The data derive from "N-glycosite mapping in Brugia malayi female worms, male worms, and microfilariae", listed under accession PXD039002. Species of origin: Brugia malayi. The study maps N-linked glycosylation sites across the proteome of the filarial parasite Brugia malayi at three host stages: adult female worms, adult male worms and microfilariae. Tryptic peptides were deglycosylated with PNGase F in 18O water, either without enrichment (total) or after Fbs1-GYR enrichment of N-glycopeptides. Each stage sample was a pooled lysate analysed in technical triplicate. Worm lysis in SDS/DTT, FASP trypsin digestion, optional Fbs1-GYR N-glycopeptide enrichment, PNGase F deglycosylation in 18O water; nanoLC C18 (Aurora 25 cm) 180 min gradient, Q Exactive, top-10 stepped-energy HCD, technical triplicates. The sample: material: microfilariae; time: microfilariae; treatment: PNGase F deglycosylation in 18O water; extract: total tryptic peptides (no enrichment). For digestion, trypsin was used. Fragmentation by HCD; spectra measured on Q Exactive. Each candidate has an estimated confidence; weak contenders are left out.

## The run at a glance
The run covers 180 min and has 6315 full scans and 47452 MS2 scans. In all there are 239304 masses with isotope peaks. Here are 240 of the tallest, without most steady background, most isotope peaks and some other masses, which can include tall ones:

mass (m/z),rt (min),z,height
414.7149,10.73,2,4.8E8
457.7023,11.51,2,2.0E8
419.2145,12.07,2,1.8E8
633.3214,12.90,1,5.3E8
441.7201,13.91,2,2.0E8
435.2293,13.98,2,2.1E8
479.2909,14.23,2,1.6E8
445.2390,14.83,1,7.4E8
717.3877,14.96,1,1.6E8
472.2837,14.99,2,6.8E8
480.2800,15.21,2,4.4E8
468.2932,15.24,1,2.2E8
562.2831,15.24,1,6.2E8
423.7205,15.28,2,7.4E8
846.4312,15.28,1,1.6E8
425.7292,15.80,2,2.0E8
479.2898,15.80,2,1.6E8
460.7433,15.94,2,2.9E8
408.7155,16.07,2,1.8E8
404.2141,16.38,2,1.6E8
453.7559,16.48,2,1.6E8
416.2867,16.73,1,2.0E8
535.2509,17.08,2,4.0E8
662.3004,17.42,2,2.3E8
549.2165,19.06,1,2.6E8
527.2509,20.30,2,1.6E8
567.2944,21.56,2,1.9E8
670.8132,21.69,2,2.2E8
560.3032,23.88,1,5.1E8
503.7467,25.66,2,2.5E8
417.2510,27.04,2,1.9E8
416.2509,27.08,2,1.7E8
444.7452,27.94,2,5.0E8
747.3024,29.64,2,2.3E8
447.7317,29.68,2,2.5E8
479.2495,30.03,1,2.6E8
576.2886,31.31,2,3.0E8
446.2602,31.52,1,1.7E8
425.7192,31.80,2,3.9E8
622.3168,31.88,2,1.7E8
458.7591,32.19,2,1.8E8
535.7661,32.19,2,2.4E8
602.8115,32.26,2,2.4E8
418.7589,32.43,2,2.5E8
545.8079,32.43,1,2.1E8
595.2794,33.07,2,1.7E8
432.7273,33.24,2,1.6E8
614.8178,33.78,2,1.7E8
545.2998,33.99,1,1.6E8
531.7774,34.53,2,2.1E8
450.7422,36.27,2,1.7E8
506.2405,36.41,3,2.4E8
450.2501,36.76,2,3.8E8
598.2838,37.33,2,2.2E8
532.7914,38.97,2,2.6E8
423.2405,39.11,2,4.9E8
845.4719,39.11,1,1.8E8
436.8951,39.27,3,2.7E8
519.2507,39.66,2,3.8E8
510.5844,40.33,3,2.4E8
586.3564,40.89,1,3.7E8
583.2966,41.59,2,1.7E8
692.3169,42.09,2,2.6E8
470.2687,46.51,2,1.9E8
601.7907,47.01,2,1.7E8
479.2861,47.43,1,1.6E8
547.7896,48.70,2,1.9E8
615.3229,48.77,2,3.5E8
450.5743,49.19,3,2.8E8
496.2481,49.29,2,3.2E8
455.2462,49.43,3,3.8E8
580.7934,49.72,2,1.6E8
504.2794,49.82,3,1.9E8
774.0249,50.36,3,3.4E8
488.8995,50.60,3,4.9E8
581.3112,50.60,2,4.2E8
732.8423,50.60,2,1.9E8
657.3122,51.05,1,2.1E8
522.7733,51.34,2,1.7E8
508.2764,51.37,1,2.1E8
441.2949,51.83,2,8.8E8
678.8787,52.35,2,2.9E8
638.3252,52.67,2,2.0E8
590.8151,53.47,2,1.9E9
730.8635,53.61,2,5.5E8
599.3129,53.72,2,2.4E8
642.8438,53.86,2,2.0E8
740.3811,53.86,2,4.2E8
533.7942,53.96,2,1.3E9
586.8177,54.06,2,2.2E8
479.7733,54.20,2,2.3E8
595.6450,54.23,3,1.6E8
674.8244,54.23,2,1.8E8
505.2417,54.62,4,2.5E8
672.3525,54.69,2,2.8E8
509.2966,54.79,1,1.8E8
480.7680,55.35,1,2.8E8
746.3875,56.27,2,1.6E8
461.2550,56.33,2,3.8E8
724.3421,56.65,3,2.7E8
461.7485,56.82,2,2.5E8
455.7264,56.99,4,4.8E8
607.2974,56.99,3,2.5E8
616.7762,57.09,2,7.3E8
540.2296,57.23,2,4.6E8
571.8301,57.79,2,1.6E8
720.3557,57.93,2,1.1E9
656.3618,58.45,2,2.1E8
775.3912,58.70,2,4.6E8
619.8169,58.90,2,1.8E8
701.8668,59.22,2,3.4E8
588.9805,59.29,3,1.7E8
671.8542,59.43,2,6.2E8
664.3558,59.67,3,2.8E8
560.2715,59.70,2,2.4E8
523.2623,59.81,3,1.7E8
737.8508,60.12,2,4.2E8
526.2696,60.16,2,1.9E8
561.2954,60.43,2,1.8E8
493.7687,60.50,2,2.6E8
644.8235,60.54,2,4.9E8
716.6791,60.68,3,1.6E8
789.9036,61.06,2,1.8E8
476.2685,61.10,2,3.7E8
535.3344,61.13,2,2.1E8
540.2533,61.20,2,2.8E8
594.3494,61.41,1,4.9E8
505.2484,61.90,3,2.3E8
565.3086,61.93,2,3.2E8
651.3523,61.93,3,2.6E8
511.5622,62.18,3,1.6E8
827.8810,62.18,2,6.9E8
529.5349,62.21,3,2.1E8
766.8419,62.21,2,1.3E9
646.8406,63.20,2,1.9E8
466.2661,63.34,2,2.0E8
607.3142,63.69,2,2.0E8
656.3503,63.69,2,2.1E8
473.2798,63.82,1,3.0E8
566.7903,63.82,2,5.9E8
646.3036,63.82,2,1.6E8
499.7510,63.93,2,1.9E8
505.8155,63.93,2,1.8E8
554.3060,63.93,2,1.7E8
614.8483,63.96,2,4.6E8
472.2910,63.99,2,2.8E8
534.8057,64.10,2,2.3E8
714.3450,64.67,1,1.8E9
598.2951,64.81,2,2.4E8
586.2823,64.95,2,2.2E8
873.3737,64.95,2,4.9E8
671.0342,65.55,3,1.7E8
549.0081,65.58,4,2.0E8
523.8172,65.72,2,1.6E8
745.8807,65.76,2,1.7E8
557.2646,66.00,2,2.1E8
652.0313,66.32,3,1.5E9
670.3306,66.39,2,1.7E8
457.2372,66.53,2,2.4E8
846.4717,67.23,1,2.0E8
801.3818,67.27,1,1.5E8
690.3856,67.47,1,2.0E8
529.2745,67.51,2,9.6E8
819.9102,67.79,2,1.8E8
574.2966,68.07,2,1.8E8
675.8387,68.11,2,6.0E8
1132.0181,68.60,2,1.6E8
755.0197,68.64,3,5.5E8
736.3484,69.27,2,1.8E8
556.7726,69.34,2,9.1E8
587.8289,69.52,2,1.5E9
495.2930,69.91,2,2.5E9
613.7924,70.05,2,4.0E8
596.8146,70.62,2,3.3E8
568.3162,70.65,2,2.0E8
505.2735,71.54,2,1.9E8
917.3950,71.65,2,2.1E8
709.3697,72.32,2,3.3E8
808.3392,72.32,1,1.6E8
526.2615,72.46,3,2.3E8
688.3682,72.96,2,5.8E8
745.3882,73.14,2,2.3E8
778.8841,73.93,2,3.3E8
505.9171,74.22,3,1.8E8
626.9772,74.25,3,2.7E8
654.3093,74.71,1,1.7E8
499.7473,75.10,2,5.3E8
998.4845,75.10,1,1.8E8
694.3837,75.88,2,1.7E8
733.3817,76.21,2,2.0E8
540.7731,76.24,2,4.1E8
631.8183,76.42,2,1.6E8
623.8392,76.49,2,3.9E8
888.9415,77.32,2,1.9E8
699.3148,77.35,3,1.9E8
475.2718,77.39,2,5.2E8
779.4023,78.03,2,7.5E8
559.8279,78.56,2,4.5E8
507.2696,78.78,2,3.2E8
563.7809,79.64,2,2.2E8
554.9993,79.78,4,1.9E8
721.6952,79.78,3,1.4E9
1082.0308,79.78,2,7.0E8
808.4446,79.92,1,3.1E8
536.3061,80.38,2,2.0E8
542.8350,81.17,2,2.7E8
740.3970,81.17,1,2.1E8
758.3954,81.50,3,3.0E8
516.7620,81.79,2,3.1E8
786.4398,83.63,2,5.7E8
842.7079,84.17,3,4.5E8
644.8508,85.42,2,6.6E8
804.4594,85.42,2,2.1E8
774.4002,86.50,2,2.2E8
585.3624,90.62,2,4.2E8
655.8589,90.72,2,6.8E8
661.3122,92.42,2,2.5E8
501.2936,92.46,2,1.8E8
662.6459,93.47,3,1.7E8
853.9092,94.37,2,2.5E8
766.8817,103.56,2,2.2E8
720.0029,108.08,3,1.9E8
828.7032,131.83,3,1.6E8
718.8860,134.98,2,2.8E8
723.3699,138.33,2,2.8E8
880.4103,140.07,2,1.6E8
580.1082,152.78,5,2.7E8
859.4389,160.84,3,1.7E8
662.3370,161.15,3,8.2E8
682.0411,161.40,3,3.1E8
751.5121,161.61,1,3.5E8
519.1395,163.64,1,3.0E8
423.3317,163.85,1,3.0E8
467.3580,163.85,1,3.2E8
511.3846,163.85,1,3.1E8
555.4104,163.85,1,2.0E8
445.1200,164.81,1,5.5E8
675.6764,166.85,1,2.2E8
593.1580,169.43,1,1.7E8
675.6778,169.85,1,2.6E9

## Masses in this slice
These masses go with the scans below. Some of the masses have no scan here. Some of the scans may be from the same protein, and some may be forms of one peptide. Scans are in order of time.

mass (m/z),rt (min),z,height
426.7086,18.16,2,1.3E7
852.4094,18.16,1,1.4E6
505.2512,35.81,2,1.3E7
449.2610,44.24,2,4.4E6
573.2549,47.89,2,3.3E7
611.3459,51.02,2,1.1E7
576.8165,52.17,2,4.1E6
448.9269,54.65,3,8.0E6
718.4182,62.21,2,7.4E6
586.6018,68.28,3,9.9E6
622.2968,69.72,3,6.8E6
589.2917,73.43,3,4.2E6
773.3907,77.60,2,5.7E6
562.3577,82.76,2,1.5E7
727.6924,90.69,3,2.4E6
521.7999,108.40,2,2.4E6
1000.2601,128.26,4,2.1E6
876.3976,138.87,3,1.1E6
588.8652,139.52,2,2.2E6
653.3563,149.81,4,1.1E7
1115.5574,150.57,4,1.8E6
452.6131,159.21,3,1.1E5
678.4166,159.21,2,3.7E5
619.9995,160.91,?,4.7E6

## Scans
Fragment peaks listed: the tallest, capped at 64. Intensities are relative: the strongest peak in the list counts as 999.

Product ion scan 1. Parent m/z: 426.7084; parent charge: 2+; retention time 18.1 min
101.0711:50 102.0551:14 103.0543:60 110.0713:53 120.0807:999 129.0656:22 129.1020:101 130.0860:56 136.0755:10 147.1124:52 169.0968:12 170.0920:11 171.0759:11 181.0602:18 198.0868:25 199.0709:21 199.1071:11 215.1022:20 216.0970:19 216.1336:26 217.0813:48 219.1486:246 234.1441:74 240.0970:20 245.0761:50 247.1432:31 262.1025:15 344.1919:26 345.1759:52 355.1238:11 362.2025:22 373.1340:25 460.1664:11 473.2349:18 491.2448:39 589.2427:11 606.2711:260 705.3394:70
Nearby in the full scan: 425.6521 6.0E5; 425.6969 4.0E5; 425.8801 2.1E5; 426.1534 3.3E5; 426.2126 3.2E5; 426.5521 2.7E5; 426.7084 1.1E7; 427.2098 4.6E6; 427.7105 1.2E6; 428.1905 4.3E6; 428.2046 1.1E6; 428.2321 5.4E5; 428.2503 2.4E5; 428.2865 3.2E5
Annotated peaks: 147.11 -> y1 +K, 234.14 -> y2 +S, 362.20 -> y3 +Q, 491.24 -> y4 +E, 606.27 -> y5 +D, 705.34 -> y6 +V, 247.14 -> b2 +FV, 129.10 -> y1-H2O, 130.09 -> y1-NH3, 216.13 -> y2-H2O, 344.19 -> y3-H2O, 345.18 -> y3-NH3, 473.23 -> y4-H2O, 589.24 -> y5-NH3, 219.15 -> a2, 198.09 -> internal-QS-H2O, 215.10 -> internal-VD, 216.10 -> internal-QS, 217.08 -> internal-DE-CO, 245.08 -> internal-DE, 355.12 -> internal-DEQ-H2O, 373.13 -> internal-DEQ, 460.17 -> internal-DEQS, 101.07 -> immonium Q, 102.06 -> immonium E, 120.08 -> immonium F
Top hit: FVDEQSK
How sure: very strong, 99%

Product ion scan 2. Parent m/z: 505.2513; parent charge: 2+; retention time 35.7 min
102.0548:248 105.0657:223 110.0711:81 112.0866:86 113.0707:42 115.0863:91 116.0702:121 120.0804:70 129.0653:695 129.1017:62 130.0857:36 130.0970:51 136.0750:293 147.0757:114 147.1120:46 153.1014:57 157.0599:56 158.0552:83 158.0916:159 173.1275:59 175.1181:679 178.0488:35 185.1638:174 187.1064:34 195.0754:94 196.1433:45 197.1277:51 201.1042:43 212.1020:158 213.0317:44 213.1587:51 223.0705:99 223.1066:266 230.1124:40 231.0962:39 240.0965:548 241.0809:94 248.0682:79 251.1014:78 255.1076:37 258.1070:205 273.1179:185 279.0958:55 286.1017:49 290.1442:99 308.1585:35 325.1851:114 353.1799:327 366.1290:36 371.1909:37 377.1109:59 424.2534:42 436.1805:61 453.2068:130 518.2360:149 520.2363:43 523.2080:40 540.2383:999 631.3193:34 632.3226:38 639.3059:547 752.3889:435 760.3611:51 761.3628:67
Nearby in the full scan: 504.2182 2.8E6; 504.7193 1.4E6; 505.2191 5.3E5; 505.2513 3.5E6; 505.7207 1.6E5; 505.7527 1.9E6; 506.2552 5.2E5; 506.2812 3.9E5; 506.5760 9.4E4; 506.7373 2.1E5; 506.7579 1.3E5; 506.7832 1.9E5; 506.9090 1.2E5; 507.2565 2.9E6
Annotated peaks: 175.12 -> y1 +R, 290.14 -> y2 +D, 453.21 -> y3 +Y, 540.24 -> y4 +S, 639.31 -> y5 +V, 752.39 -> y6 +L, 258.11 -> b2 +EQ, 371.19 -> b3 +L, 158.09 -> y1-NH3, 273.12 -> y2-NH3, 436.18 -> y3-NH3, 523.21 -> y4-NH3, 240.10 -> b2-H2O, 241.08 -> b2-NH3, 353.18 -> b3-H2O, 102.05 -> a1, 230.11 -> a2, 185.16 -> internal-LV-CO, 187.11 -> internal-VS, 213.16 -> internal-LV, 223.11 -> internal-SY-CO, 251.10 -> internal-SY, 279.10 -> internal-YD, 366.13 -> internal-SYD, 112.09 -> immonium R-NH3, 136.08 -> immonium Y
Top hit: EQLVSYDR
How sure: very strong, 99%

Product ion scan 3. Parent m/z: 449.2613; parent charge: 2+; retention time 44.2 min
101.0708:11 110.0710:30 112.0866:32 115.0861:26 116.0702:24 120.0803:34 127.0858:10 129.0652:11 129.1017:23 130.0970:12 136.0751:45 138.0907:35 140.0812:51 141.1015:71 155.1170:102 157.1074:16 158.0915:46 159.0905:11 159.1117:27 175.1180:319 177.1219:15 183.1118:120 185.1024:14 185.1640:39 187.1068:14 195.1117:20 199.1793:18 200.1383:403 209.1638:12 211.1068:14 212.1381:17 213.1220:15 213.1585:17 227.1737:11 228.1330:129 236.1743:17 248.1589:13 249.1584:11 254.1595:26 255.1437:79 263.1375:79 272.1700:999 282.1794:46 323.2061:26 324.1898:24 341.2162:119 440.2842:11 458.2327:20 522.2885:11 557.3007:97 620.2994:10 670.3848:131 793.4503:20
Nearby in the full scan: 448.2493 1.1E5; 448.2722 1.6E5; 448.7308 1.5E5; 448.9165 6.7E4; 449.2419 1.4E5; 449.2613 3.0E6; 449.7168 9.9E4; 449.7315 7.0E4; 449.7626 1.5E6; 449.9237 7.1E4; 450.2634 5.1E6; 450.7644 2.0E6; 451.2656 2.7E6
Annotated peaks: 175.12 -> y1 +R, 272.17 -> y2 +P, 458.23 -> y4 +AD, 557.30 -> y5 +V, 670.38 -> y6 +L, 228.13 -> b2 +NL, 341.22 -> b3 +L, 440.28 -> b4 +V, 157.11 -> y1-H2O, 158.09 -> y1-NH3, 254.16 -> y2-H2O, 255.14 -> y2-NH3, 211.11 -> b2-NH3, 323.21 -> b3-H2O, 324.19 -> b3-NH3, 200.14 -> a2, 185.16 -> internal-LV-CO, 199.18 -> internal-LL-CO, 213.16 -> internal-LV, 227.17 -> internal-LL, 112.09 -> immonium R-NH3
Top hit: NLLVADPR
How sure: very strong, 99%

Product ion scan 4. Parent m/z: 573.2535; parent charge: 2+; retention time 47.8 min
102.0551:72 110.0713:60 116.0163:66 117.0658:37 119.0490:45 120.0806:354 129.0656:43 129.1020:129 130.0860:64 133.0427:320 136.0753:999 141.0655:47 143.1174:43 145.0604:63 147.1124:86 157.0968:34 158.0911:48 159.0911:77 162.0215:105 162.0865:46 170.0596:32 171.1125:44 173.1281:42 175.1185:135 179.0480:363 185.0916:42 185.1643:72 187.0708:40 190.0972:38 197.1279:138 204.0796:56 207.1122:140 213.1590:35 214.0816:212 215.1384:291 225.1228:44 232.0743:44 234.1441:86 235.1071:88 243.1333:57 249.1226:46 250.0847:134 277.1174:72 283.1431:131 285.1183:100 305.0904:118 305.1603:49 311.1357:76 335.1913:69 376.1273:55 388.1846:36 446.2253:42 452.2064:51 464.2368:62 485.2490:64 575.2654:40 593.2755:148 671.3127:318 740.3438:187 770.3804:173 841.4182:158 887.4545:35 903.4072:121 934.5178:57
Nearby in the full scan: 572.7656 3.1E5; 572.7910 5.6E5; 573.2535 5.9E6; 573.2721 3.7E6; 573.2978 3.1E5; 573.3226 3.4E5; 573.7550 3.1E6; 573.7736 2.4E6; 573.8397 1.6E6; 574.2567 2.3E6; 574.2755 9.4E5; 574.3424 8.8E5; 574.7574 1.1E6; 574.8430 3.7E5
Annotated peaks: none made
Top hit: no peptide assigned

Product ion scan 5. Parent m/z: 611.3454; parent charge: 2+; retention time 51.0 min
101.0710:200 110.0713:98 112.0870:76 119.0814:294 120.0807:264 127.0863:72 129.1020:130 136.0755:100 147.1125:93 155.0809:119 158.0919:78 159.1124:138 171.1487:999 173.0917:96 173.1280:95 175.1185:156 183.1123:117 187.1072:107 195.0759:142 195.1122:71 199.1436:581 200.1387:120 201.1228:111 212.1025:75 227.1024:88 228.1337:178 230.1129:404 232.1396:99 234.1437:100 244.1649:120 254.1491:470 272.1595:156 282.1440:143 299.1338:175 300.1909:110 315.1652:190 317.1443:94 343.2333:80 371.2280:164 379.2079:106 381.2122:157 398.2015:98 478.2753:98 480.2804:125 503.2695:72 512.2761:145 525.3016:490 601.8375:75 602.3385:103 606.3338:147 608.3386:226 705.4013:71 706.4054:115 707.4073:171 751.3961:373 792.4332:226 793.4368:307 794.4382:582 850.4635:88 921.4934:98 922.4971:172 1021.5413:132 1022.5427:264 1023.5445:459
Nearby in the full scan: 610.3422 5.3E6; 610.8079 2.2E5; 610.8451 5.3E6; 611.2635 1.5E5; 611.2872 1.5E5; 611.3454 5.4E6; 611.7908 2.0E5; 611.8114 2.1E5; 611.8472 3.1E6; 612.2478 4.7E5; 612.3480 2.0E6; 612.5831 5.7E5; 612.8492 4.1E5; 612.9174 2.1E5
Annotated peaks: 175.12 -> y1 +R, 232.14 -> y2 +G, 379.21 -> y3 +F, 478.28 -> y4 +V, 606.33 -> y5 +Q, 705.40 -> y6 +V, 792.43 -> y7 +S, 1021.54 -> y9 +TQ, 199.14 -> b2 +VV, 300.19 -> b3 +T, 158.09 -> y1-NH3, 171.15 -> a2, 299.13 -> internal-TQS-H2O, 315.17 -> internal-QSV, 317.14 -> internal-TQS, 101.07 -> immonium Q, 112.09 -> immonium R-NH3, 120.08 -> immonium F, 706.41 -> y6 isotope, 707.41 -> y6 2nd isotope, 793.44 -> y7 isotope, 794.44 -> y7 2nd isotope, 1022.54 -> y9 isotope, 1023.54 -> y9 2nd isotope
Top hit: VVTQSVQVFGR selected as M+2
How sure: very strong, 99%

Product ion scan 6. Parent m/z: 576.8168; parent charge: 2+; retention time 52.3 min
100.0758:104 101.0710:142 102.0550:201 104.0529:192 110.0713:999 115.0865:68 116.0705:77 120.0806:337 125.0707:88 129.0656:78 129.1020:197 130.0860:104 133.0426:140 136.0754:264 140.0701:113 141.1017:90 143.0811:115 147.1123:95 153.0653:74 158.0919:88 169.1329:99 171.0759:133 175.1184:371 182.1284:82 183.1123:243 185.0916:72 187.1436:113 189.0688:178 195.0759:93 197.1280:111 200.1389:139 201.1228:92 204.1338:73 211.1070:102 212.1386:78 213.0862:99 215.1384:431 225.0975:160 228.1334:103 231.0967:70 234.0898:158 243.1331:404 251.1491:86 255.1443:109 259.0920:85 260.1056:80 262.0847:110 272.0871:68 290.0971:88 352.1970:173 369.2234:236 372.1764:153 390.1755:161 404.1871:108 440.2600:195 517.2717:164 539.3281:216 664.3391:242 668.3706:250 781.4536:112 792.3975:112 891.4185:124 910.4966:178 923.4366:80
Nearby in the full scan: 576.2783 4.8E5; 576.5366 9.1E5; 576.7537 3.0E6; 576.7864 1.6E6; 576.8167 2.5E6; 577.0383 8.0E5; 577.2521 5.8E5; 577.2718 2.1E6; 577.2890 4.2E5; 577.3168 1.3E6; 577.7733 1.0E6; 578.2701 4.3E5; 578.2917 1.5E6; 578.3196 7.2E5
Annotated peaks: 175.12 -> y1 +R, 369.22 -> y3 +PP, 440.26 -> y4 +A, 539.33 -> y5 +V, 668.37 -> y6 +E, 781.45 -> y7 +I, 910.50 -> y8 +E, 243.13 -> b2 +IE, 372.18 -> b3 +E, 158.09 -> y1-NH3, 255.14 -> y2-NH3, 352.20 -> y3-NH3, 215.14 -> a2, 102.06 -> immonium E
Top hit: IEEIEVAPPR
How sure: very strong, 99%

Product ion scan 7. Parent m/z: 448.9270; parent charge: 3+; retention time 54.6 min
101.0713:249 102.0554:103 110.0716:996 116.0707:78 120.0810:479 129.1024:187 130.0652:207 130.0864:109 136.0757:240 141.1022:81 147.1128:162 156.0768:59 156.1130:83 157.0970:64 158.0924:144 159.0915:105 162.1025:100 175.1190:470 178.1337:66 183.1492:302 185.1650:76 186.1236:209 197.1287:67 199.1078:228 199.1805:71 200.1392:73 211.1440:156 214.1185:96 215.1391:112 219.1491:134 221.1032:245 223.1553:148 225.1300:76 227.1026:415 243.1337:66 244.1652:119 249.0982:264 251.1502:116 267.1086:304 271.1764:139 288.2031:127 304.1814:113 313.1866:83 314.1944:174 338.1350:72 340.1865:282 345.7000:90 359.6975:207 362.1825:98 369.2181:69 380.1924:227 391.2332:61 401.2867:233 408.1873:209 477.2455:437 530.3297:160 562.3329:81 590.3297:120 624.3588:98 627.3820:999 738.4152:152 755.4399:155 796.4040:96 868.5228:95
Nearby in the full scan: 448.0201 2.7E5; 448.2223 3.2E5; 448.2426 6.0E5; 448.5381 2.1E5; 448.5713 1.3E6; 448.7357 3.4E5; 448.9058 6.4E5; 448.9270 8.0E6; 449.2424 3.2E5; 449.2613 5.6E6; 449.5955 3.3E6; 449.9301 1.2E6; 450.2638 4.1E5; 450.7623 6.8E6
Annotated peaks: 175.12 -> y1 +R, 288.20 -> y2 +L, 401.29 -> y3 +I, 530.33 -> y4 +E, 627.38 -> y5 +P, 314.19 -> y5++, 755.44 -> y6 +Q, 868.52 -> y7 +I, 624.36 -> y10++ +LEH, 211.14 -> b2 +PL, 340.19 -> b3 +E, 477.25 -> b4 +H, 590.33 -> b5 +I, 359.70 -> b6++ +Q, 158.09 -> y1-NH3, 271.18 -> y2-NH3, 738.42 -> y6-NH3, 369.22 -> y6-H2O++, 183.15 -> a2, 562.33 -> a5, 199.11 -> internal-PE-CO, 215.14 -> internal-LE-CO, 223.16 -> internal-HI-CO, 227.10 -> internal-PE, 243.13 -> internal-LE, 249.10 -> internal-EH-H2O, 251.15 -> internal-HI, 267.11 -> internal-EH, 362.18 -> internal-LEH-H2O, 380.19 -> internal-LEH, 101.07 -> immonium Q, 102.06 -> immonium E, 110.07 -> immonium H
Top hit: PLEHIQPEILR
How sure: very strong, 99%

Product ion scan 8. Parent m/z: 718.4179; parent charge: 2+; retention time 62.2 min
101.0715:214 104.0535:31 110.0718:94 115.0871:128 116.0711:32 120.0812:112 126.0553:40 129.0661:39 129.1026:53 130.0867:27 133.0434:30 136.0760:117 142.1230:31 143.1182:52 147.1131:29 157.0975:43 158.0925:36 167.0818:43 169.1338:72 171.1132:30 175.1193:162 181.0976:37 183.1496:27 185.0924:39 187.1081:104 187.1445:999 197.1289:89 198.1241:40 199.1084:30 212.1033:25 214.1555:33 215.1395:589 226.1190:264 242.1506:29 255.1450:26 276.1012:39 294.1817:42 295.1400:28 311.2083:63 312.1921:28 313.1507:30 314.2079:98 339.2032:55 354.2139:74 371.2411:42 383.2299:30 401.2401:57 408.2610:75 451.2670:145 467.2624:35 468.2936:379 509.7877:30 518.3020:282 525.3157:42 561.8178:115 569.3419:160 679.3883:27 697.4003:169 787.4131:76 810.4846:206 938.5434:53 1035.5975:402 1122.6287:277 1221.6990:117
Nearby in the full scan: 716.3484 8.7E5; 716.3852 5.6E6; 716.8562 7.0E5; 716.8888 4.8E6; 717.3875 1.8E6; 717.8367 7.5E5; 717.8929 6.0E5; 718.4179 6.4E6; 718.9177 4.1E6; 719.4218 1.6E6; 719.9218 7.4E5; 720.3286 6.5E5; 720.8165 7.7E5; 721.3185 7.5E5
Annotated peaks: 175.12 -> y1 +R, 371.24 -> y3 +PV, 468.29 -> y4 +P, 569.34 -> y5 +T, 697.40 -> y6 +Q, 810.48 -> y7 +L, 938.54 -> y8 +Q, 1035.60 -> y9 +P, 518.30 -> y9++, 1122.63 -> y10 +S, 561.82 -> y10++, 1221.70 -> y11 +V, 215.14 -> b2 +TL, 314.21 -> b3 +V, 401.24 -> b4 +S, 158.09 -> y1-NH3, 354.21 -> y3-NH3, 451.27 -> y4-NH3, 679.39 -> y6-H2O, 509.79 -> y9-NH3++, 197.13 -> b2-H2O, 383.23 -> b4-H2O, 187.14 -> a2, 157.10 -> internal-SP-CO, 167.08 -> internal-SP-H2O, 171.11 -> internal-TP-CO, 181.10 -> internal-TP-H2O, 185.09 -> internal-SP, 187.11 -> internal-VS, 198.12 -> internal-PQ-CO, 199.11 -> internal-TP, 214.16 -> internal-QL-CO, 226.12 -> internal-PQ, 242.15 -> internal-QL, 294.18 -> internal-PPV, 295.14 -> internal-SPQ-H2O, 313.15 -> internal-SPQ, 339.20 -> internal-PQL, 467.26 -> internal-PQLQ, 101.07 -> immonium Q
Top hit: TLVSPQLQTPPVR
How sure: very strong, 99%

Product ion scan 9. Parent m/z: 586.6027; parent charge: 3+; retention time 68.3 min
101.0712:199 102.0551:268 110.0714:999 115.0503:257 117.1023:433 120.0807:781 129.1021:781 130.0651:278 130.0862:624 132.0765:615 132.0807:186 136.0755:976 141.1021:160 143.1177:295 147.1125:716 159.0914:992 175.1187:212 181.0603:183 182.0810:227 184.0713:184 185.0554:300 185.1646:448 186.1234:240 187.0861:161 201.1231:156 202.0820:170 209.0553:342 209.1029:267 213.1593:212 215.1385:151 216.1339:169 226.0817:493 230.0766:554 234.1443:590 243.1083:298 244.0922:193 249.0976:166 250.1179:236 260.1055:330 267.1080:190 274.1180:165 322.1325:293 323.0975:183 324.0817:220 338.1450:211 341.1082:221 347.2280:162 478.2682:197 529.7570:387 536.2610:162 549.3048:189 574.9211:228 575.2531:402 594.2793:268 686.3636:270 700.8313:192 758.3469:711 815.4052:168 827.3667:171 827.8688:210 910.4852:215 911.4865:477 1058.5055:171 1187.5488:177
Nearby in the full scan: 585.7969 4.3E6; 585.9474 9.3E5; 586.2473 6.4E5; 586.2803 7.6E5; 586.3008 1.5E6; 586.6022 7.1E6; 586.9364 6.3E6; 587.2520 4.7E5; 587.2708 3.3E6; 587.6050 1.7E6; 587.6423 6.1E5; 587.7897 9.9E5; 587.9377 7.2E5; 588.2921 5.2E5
Annotated peaks: 147.11 -> y1 +K, 234.14 -> y2 +S, 347.23 -> y3 +L, 478.27 -> y4 +M, 549.30 -> y5 +A, 686.36 -> y6 +H, 815.41 -> y7 +E, 1058.51 -> y9 +GW, 529.76 -> y9++, 1187.55 -> y10 +E, 594.28 -> y10++, 700.83 -> y12++ +NV, 758.35 -> y13++ +D, 243.11 -> b2 +NQ, 129.10 -> y1-H2O, 130.09 -> y1-NH3, 216.13 -> y2-H2O, 226.08 -> b2-NH3, 341.11 -> b3-NH3, 338.15 -> internal-EHA, 101.07 -> immonium Q, 102.06 -> immonium E, 110.07 -> immonium H, 159.09 -> immonium W
Top hit: NQDNVEGWEHAMLSK
How sure: very strong, 99%

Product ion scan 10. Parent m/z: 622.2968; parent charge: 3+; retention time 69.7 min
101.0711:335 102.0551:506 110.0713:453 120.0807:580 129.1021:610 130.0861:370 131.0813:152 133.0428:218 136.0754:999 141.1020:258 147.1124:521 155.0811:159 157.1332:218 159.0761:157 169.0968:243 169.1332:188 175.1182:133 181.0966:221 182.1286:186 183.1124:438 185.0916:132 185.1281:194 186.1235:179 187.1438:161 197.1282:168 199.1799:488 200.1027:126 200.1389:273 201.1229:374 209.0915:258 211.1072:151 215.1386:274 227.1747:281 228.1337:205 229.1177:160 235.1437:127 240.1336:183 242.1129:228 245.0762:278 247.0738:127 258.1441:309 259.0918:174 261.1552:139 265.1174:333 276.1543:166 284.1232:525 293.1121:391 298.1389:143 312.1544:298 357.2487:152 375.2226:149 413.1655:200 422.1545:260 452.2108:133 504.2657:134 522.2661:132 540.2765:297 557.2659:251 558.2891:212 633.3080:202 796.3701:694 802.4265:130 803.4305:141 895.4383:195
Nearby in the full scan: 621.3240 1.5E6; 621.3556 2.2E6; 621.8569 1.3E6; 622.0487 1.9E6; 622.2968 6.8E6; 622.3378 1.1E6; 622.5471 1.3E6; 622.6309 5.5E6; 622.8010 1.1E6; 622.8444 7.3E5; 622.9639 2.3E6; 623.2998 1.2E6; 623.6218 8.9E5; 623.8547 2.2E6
Annotated peaks: 147.11 -> y1 +K, 276.15 -> y2 +E, 375.22 -> y3 +V, 504.27 -> y4 +E, 633.31 -> y5 +E, 796.37 -> y6 +Y, 895.44 -> y7 +V, 228.13 -> b2 +QV, 558.29 -> b6, 129.10 -> y1-H2O, 130.09 -> y1-NH3, 258.14 -> y2-H2O, 211.11 -> b2-NH3, 298.14 -> b3-NH3, 540.28 -> b6-H2O, 101.07 -> a1, 200.14 -> a2, 240.13 -> internal-APA, 284.12 -> internal-PAD, 413.17 -> internal-PADE, 422.15 -> internal-YEE, 102.06 -> immonium E, 136.08 -> immonium Y
Top hit: QVSATAPADEVYEEVEK
How sure: very strong, 99%

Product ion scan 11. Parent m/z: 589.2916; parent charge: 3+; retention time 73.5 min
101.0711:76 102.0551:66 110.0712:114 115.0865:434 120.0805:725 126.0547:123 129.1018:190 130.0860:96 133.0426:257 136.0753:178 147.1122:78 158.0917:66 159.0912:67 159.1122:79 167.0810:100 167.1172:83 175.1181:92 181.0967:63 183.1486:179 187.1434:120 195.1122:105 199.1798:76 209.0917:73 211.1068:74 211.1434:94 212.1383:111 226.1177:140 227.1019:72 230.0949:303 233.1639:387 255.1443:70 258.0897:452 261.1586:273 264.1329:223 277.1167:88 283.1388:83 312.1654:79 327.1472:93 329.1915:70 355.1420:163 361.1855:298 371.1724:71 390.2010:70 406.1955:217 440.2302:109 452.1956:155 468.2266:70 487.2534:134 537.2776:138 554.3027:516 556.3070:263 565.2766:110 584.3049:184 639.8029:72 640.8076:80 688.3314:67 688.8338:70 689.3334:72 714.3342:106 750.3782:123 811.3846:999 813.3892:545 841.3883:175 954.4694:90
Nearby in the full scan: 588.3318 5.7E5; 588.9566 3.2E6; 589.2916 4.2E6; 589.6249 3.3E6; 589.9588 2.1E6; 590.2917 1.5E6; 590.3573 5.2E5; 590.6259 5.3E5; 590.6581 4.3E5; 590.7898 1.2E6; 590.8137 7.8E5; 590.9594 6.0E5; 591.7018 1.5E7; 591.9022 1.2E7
Annotated peaks: 175.12 -> y1 +R, 329.19 -> y3 +GP, 554.30 -> y5 +PQ, 714.33 -> y6 +C[Carbamidomethyl], 811.38 -> y7 +P, 406.20 -> y7++, 639.80 -> y11++, 688.33 -> y12++ +P, 261.16 -> b2 +IF, 390.20 -> b3 +E, 487.25 -> b4 +P, 584.30 -> b5 +P, 841.39 -> b7 +PC[Carbamidomethyl], 954.47 -> b8 +L, 158.09 -> y1-NH3, 255.14 -> y2-NH3, 312.17 -> y3-NH3, 537.28 -> y5-NH3, 233.16 -> a2, 556.31 -> a5, 813.39 -> a7, 167.12 -> internal-PP-CO, 183.15 -> internal-LP-CO, 195.11 -> internal-PP, 209.09 -> internal-EP-H2O, 211.14 -> internal-LP, 226.12 -> internal-PQ, 227.10 -> internal-EP, 230.09 -> internal-PC[Carbamidomethyl]-CO, 258.09 -> internal-PC[Carbamidomethyl], 277.12 -> internal-FE, 283.14 -> internal-PQG, 355.14 -> internal-PPC[Carbamidomethyl], 371.17 -> internal-PC[Carbamidomethyl]L, 452.20 -> internal-PPPC[Carbamidomethyl], 468.23 -> internal-PPC[Carbamidomethyl]L, 565.28 -> internal-PPPC[Carbamidomethyl]L, 101.07 -> immonium Q, 102.06 -> immonium E, 120.08 -> immonium F, 133.04 -> immonium C(cam), 688.83 -> y12++ isotope, 689.33 -> y12++ 2nd isotope
Top hit: IFEPPPC[Carbamidomethyl]LPC[Carbamidomethyl]PQGPR selected as M+1
How sure: very strong, 99%

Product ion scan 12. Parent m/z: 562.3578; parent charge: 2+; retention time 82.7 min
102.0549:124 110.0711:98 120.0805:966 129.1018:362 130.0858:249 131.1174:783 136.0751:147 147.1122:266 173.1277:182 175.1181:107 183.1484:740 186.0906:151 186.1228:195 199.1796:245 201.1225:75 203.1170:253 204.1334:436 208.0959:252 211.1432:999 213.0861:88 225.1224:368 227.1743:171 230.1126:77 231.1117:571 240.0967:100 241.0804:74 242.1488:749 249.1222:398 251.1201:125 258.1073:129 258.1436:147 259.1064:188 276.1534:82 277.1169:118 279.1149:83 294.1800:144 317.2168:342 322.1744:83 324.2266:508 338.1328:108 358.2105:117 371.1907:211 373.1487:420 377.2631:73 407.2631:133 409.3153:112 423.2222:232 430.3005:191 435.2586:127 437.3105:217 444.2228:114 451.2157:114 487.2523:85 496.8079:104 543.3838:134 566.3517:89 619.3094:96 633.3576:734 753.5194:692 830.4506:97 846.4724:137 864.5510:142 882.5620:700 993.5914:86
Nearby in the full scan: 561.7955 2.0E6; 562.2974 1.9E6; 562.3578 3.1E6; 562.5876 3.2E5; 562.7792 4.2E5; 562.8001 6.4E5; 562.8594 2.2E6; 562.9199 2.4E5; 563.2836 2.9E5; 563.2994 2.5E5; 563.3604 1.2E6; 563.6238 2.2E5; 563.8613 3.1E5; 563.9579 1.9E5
Annotated peaks: 147.11 -> y1 +K, 204.13 -> y2 +G, 317.22 -> y3 +L, 430.30 -> y4 +I, 543.38 -> y5 +L, 753.52 -> y7 +PL, 377.26 -> y7++, 882.56 -> y8 +E, 242.15 -> b2 +LQ, 371.19 -> b3 +E, 129.10 -> y1-H2O, 130.09 -> y1-NH3, 186.12 -> y2-H2O, 864.55 -> y8-H2O, 993.59 -> y9-NH3, 496.81 -> y9-H2O++, 225.12 -> b2-NH3, 451.22 -> b4-NH3, 324.23 -> internal-PLL, 437.31 -> internal-PLLI, 102.05 -> immonium E
Top hit: LQEPLLILGK
How sure: very strong, 99%

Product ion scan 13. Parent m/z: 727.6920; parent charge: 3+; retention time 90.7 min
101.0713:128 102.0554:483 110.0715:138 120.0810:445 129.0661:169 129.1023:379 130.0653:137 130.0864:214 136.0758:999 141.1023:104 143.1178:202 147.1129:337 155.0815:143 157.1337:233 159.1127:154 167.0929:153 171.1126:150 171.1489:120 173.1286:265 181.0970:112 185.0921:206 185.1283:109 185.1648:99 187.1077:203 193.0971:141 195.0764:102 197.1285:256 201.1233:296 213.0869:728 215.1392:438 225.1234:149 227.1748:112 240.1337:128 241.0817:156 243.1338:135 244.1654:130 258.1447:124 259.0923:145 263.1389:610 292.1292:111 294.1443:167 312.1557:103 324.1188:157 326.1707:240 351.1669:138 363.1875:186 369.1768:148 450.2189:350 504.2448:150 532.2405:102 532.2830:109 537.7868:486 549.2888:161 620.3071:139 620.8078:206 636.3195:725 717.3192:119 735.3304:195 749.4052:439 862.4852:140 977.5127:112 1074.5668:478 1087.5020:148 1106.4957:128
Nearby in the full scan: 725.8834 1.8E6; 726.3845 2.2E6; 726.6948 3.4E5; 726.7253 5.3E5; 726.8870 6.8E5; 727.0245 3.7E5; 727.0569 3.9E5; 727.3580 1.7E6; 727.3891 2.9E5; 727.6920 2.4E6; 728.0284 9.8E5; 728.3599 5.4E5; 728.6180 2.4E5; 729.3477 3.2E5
Annotated peaks: 147.11 -> y1 +K, 363.19 -> y3 +SE, 450.22 -> y4 +S, 549.29 -> y5 +V, 636.32 -> y6 +S, 749.41 -> y7 +L, 862.49 -> y8 +L, 977.51 -> y9 +D, 1074.57 -> y10 +P, 537.79 -> y10++, 243.13 -> b2 +EI, 735.33 -> b7, 1106.50 -> b10 +LEE, 129.10 -> y1-H2O, 130.09 -> y1-NH3, 258.14 -> y2-H2O, 225.12 -> b2-H2O, 312.16 -> b3-H2O, 369.18 -> b4-H2O, 532.24 -> b5-H2O, 717.32 -> b7-H2O, 102.06 -> a1, 215.14 -> a2, 143.12 -> internal-GL-CO, 159.11 -> internal-SV-CO, 171.11 -> internal-GL, 173.13 -> internal-IS-CO, 185.09 -> internal-PD-CO, 187.11 -> internal-SV, 201.12 -> internal-IS, 213.09 -> internal-PD, 227.17 -> internal-LL, 241.08 -> internal-EE-H2O, 259.09 -> internal-EE, 292.13 -> internal-YQ, 326.17 -> internal-PDL, 101.07 -> immonium Q, 136.08 -> immonium Y
Top hit: EISGYQGLEEPDLLSVSSEK selected as M+1
How sure: very strong, 99%

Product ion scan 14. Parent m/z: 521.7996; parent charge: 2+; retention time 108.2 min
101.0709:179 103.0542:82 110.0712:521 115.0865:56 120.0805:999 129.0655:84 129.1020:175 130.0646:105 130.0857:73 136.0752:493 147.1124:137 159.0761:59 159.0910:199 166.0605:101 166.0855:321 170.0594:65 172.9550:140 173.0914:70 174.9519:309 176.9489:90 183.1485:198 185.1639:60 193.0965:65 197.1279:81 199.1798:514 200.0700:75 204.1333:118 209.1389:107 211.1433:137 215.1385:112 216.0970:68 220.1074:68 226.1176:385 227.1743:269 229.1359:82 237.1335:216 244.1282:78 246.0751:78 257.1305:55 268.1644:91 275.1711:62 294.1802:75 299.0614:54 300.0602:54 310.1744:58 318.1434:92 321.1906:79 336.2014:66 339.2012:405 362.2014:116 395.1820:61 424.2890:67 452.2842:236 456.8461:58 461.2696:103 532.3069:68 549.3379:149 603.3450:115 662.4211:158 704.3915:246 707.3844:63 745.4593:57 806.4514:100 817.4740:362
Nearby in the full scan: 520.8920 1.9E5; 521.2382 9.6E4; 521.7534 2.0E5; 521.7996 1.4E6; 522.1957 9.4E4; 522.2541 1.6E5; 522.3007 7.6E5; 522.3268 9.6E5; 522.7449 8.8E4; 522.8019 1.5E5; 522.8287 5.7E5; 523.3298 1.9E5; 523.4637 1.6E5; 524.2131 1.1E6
Annotated peaks: none made
Top hit: unidentified
Several fragments fit a peptide of similar m/z: LLLTAAVSAGK (2+, m/z 522.33): 147.11 -> y1, 204.13 -> y2, 227.17 -> b2, 275.17 -> y3, 362.20 -> y4, 461.27 -> y5, 532.31 -> y6, 603.35 -> y7, 704.39 -> y8, 817.47 -> y9

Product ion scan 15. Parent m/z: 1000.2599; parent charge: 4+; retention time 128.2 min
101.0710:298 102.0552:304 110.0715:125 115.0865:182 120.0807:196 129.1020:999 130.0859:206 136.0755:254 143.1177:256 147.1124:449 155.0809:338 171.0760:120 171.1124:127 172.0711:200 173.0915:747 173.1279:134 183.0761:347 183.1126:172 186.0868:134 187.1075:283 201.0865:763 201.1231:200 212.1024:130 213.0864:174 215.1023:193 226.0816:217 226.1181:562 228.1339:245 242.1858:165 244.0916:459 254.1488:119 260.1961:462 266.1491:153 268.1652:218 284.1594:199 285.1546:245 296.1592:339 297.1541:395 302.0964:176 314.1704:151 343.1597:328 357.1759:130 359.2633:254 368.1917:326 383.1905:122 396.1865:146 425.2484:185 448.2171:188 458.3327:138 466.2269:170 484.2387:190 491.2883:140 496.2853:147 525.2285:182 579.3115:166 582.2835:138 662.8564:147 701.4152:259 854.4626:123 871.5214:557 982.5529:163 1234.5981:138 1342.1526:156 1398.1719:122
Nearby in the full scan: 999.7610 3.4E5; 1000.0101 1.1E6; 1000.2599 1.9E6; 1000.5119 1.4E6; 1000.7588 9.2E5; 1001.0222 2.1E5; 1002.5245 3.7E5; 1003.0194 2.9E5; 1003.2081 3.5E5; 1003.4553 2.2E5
Annotated peaks: none made
Top hit: no confident match

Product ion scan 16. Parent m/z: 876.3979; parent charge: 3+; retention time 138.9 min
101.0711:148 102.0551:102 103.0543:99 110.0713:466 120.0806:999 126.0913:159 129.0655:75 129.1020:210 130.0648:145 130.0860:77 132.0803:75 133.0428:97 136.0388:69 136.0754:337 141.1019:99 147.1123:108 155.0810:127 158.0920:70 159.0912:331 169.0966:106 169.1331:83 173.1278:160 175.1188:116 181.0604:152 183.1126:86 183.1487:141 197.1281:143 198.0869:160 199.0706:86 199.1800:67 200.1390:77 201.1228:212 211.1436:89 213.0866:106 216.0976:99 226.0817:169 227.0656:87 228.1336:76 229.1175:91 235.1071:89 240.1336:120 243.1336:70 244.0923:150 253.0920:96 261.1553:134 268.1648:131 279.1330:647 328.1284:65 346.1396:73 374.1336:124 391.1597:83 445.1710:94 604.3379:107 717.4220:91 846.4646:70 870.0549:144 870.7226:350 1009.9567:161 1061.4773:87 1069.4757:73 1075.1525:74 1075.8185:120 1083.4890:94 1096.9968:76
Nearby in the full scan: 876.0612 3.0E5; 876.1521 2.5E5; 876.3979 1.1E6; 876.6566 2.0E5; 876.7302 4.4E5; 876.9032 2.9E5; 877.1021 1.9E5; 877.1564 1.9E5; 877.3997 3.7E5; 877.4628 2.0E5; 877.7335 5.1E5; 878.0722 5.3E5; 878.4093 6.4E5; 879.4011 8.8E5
Annotated peaks: 175.12 -> y1 +R, 604.34 -> y5, 717.42 -> y6 +L, 846.46 -> y7 +E, 244.09 -> b2 +QD, 391.16 -> b3 +F, 158.09 -> y1-NH3, 226.08 -> b2-H2O, 227.07 -> b2-NH3, 374.13 -> b3-NH3, 445.17 -> b4-NH3, 101.07 -> a1, 216.10 -> a2, 870.05 -> p-H2O+++, 102.06 -> immonium E, 110.07 -> immonium H, 120.08 -> immonium F, 133.04 -> immonium C(cam)
Top hit: QDFAFC[Carbamidomethyl]ESATHDLEEELSTIQR selected as M+1
How sure: strong, 90%

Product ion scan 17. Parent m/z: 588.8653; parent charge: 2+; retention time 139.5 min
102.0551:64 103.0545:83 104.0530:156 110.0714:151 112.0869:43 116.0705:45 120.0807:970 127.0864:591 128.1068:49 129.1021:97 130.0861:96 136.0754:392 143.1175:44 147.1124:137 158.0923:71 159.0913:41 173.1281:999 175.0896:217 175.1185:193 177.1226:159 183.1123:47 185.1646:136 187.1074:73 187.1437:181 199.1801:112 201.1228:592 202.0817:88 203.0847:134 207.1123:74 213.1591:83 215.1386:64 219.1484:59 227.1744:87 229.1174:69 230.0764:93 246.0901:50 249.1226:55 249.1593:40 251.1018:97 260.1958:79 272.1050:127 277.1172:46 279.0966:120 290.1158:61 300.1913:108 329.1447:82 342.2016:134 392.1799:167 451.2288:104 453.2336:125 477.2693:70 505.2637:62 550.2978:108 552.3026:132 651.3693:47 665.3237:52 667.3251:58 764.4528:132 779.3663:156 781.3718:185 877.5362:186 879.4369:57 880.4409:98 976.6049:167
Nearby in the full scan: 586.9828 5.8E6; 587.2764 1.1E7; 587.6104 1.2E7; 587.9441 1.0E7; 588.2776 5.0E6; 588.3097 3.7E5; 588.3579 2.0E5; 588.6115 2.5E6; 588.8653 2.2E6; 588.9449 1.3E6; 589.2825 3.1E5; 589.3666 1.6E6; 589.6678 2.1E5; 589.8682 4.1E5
Annotated peaks: 147.11 -> y1 +K, 260.20 -> y2 +I, 651.37 -> y5 +DYL, 764.45 -> y6 +L, 877.54 -> y7 +L, 976.60 -> y8 +V, 201.12 -> b2 +SL, 300.19 -> b3 +V, 129.10 -> y1-H2O, 130.09 -> y1-NH3, 183.11 -> b2-H2O, 173.13 -> a2, 342.20 -> internal-LLD, 392.18 -> internal-LDY, 505.26 -> internal-LLDY, 136.08 -> immonium Y
Top hit: SLVLLDYLIK
How sure: very strong, 99%
Further peaks fit a co-eluting peptide: AMSIMNSFVNDVFER (3+, m/z 587.28): 175.12 -> y1, 203.08 -> b2, 290.12 -> b3, 451.23 -> y3, 550.30 -> y4, 665.32 -> y5, 779.37 -> y6

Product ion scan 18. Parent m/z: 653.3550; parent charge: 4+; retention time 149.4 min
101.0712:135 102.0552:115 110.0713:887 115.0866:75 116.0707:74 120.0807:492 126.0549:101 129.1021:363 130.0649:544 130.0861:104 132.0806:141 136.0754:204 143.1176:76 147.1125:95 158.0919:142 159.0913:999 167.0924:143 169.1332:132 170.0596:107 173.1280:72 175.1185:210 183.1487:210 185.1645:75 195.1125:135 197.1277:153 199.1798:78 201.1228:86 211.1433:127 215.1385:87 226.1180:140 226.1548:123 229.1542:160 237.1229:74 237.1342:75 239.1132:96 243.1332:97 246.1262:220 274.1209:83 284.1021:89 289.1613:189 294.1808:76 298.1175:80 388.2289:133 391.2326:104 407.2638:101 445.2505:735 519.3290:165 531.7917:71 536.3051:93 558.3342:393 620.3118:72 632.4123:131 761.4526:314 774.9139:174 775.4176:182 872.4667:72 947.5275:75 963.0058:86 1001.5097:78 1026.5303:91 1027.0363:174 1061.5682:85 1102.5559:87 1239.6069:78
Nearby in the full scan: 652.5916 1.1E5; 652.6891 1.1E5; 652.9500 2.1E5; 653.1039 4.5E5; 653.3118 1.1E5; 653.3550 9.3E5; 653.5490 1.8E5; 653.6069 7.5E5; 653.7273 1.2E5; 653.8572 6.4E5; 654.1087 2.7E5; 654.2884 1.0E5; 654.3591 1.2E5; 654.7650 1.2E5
Annotated peaks: none made
Top hit: unknown
Several fragments fit a peptide of similar m/z: KPPPVLEWNPLVHTEWQLGVGGR (4+, m/z 653.11): 175.12 -> y1, 226.15 -> b2, 289.16 -> y3, 388.23 -> y4, 445.25 -> y5, 519.33 -> b5, 558.33 -> y6, 632.41 -> b6, 761.45 -> b7, 1001.51 -> y9

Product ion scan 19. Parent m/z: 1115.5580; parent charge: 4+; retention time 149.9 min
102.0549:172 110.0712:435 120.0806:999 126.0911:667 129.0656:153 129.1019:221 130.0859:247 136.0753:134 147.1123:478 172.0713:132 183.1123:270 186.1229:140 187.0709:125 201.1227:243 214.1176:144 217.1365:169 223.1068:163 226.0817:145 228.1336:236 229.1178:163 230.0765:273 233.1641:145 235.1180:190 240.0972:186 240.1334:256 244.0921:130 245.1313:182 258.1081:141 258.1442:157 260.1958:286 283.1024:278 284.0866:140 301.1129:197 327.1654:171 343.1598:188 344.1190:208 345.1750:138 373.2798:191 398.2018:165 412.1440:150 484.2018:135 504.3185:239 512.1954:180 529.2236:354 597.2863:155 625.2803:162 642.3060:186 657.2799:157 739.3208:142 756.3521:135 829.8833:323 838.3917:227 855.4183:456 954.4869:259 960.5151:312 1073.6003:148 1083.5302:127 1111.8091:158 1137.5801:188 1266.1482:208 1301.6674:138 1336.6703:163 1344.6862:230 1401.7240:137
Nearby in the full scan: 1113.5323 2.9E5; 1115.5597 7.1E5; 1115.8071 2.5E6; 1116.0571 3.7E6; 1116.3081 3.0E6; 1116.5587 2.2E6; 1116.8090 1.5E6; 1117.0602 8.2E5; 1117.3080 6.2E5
Annotated peaks: none made
Top hit: not identified

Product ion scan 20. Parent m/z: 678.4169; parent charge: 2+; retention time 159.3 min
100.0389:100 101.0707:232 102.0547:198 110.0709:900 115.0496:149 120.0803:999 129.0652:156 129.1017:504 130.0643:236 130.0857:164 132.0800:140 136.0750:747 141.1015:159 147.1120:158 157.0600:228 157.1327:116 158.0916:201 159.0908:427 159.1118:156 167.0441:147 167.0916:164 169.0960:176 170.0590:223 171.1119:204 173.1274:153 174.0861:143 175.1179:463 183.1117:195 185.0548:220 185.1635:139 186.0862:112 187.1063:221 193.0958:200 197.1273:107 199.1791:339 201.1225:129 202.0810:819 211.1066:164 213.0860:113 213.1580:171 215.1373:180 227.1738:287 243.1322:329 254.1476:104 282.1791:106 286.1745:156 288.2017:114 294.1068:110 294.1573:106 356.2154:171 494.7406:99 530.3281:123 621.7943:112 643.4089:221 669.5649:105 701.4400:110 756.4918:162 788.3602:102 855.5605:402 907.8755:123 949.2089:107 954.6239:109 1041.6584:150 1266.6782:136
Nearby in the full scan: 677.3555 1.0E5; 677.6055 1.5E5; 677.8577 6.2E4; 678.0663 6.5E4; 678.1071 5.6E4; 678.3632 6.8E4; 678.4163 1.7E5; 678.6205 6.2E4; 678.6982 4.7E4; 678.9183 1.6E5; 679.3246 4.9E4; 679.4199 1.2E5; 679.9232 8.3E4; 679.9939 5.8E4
Annotated peaks: 175.12 -> y1 +R, 288.20 -> y2 +L, 530.33 -> y4 +EL, 643.41 -> y5 +L, 756.49 -> y6 +L, 855.56 -> y7 +V, 954.62 -> y8 +V, 1041.66 -> y9 +S, 202.08 -> b2 +SN, 158.09 -> y1-NH3, 185.05 -> b2-NH3, 174.09 -> a2, 286.17 -> internal-SVV, 356.22 -> internal-LLE, 102.05 -> immonium E
Top hit: SNLSVVLLELLR
How sure: very strong, 99%

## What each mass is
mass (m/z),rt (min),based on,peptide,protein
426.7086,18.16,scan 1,FVDEQSK,bma-rps-16
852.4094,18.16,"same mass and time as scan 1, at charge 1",FVDEQSK,bma-rps-16
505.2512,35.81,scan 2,EQLVSYDR,bma-rps-16
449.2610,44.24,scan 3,NLLVADPR,bma-rps-16
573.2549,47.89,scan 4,unknown,-
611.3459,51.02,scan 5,VVTQSVQVFGR selected as M+2,bma-rps-16
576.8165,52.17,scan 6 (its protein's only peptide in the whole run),IEEIEVAPPR,S-(hydroxymethyl)glutathione dehydrogenase (A0A0H5S6K1) (rests on one peptide)
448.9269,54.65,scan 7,PLEHIQPEILR,bma-rps-16
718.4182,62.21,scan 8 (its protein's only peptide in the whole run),TLVSPQLQTPPVR,Bm5263 (A0A0K0JI67) (rests on one peptide)
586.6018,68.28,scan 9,NQDNVEGWEHAMLSK,UMP-CMP kinase (A0A0K0JCL7)
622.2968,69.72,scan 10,QVSATAPADEVYEEVEK,UMP-CMP kinase (A0A0K0JCL7)
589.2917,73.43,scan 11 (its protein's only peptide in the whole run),IFEPPPC[Carbamidomethyl]LPC[Carbamidomethyl]PQGPR selected as M+1,bma-dpy-2 (rests on one peptide)
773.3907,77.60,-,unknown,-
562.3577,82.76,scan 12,LQEPLLILGK,bma-rps-16
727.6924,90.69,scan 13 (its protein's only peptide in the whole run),EISGYQGLEEPDLLSVSSEK selected as M+1,bma-dpy-2 (rests on one peptide)
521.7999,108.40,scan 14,unknown,-
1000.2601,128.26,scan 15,unknown,-
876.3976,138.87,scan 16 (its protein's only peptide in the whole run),QDFAFC[Carbamidomethyl]ESATHDLEEELSTIQR selected as M+1,bma-dpy-2 (rests on one peptide)
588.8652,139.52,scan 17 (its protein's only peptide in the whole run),SLVLLDYLIK,Bma-epn-1 (rests on one peptide)
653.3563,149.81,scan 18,unknown,-
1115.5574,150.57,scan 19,unknown,-
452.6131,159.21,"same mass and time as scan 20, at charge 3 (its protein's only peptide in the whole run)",SNLSVVLLELLR,bma-let-355 (rests on one peptide)
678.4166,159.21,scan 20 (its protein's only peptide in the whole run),SNLSVVLLELLR,bma-let-355 (rests on one peptide)
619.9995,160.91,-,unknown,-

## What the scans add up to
- Scans 1, 2, 3, 5, 7 and 12: 6 peptides of Small ribosomal subunit protein uS9 (bma-rps-16, A0A0J9XMG4). These scans cover residues 2-12, 35-45, 48-57, 96-102 and 107-122 of its 143 residues.
- Scans 9 and 10: 2 peptides of UMP-CMP kinase (Bm3965, A0A0K0JCL7). These scans cover residues 98-112 and 173-189 of its 196 residues.
- Scans 11, 13 and 16: 3 peptides of BMA-DPY-2 (bma-dpy-2, A0A0J9XUW7). These scans cover residues 76-97, 174-188 and 356-375 of its 423 residues.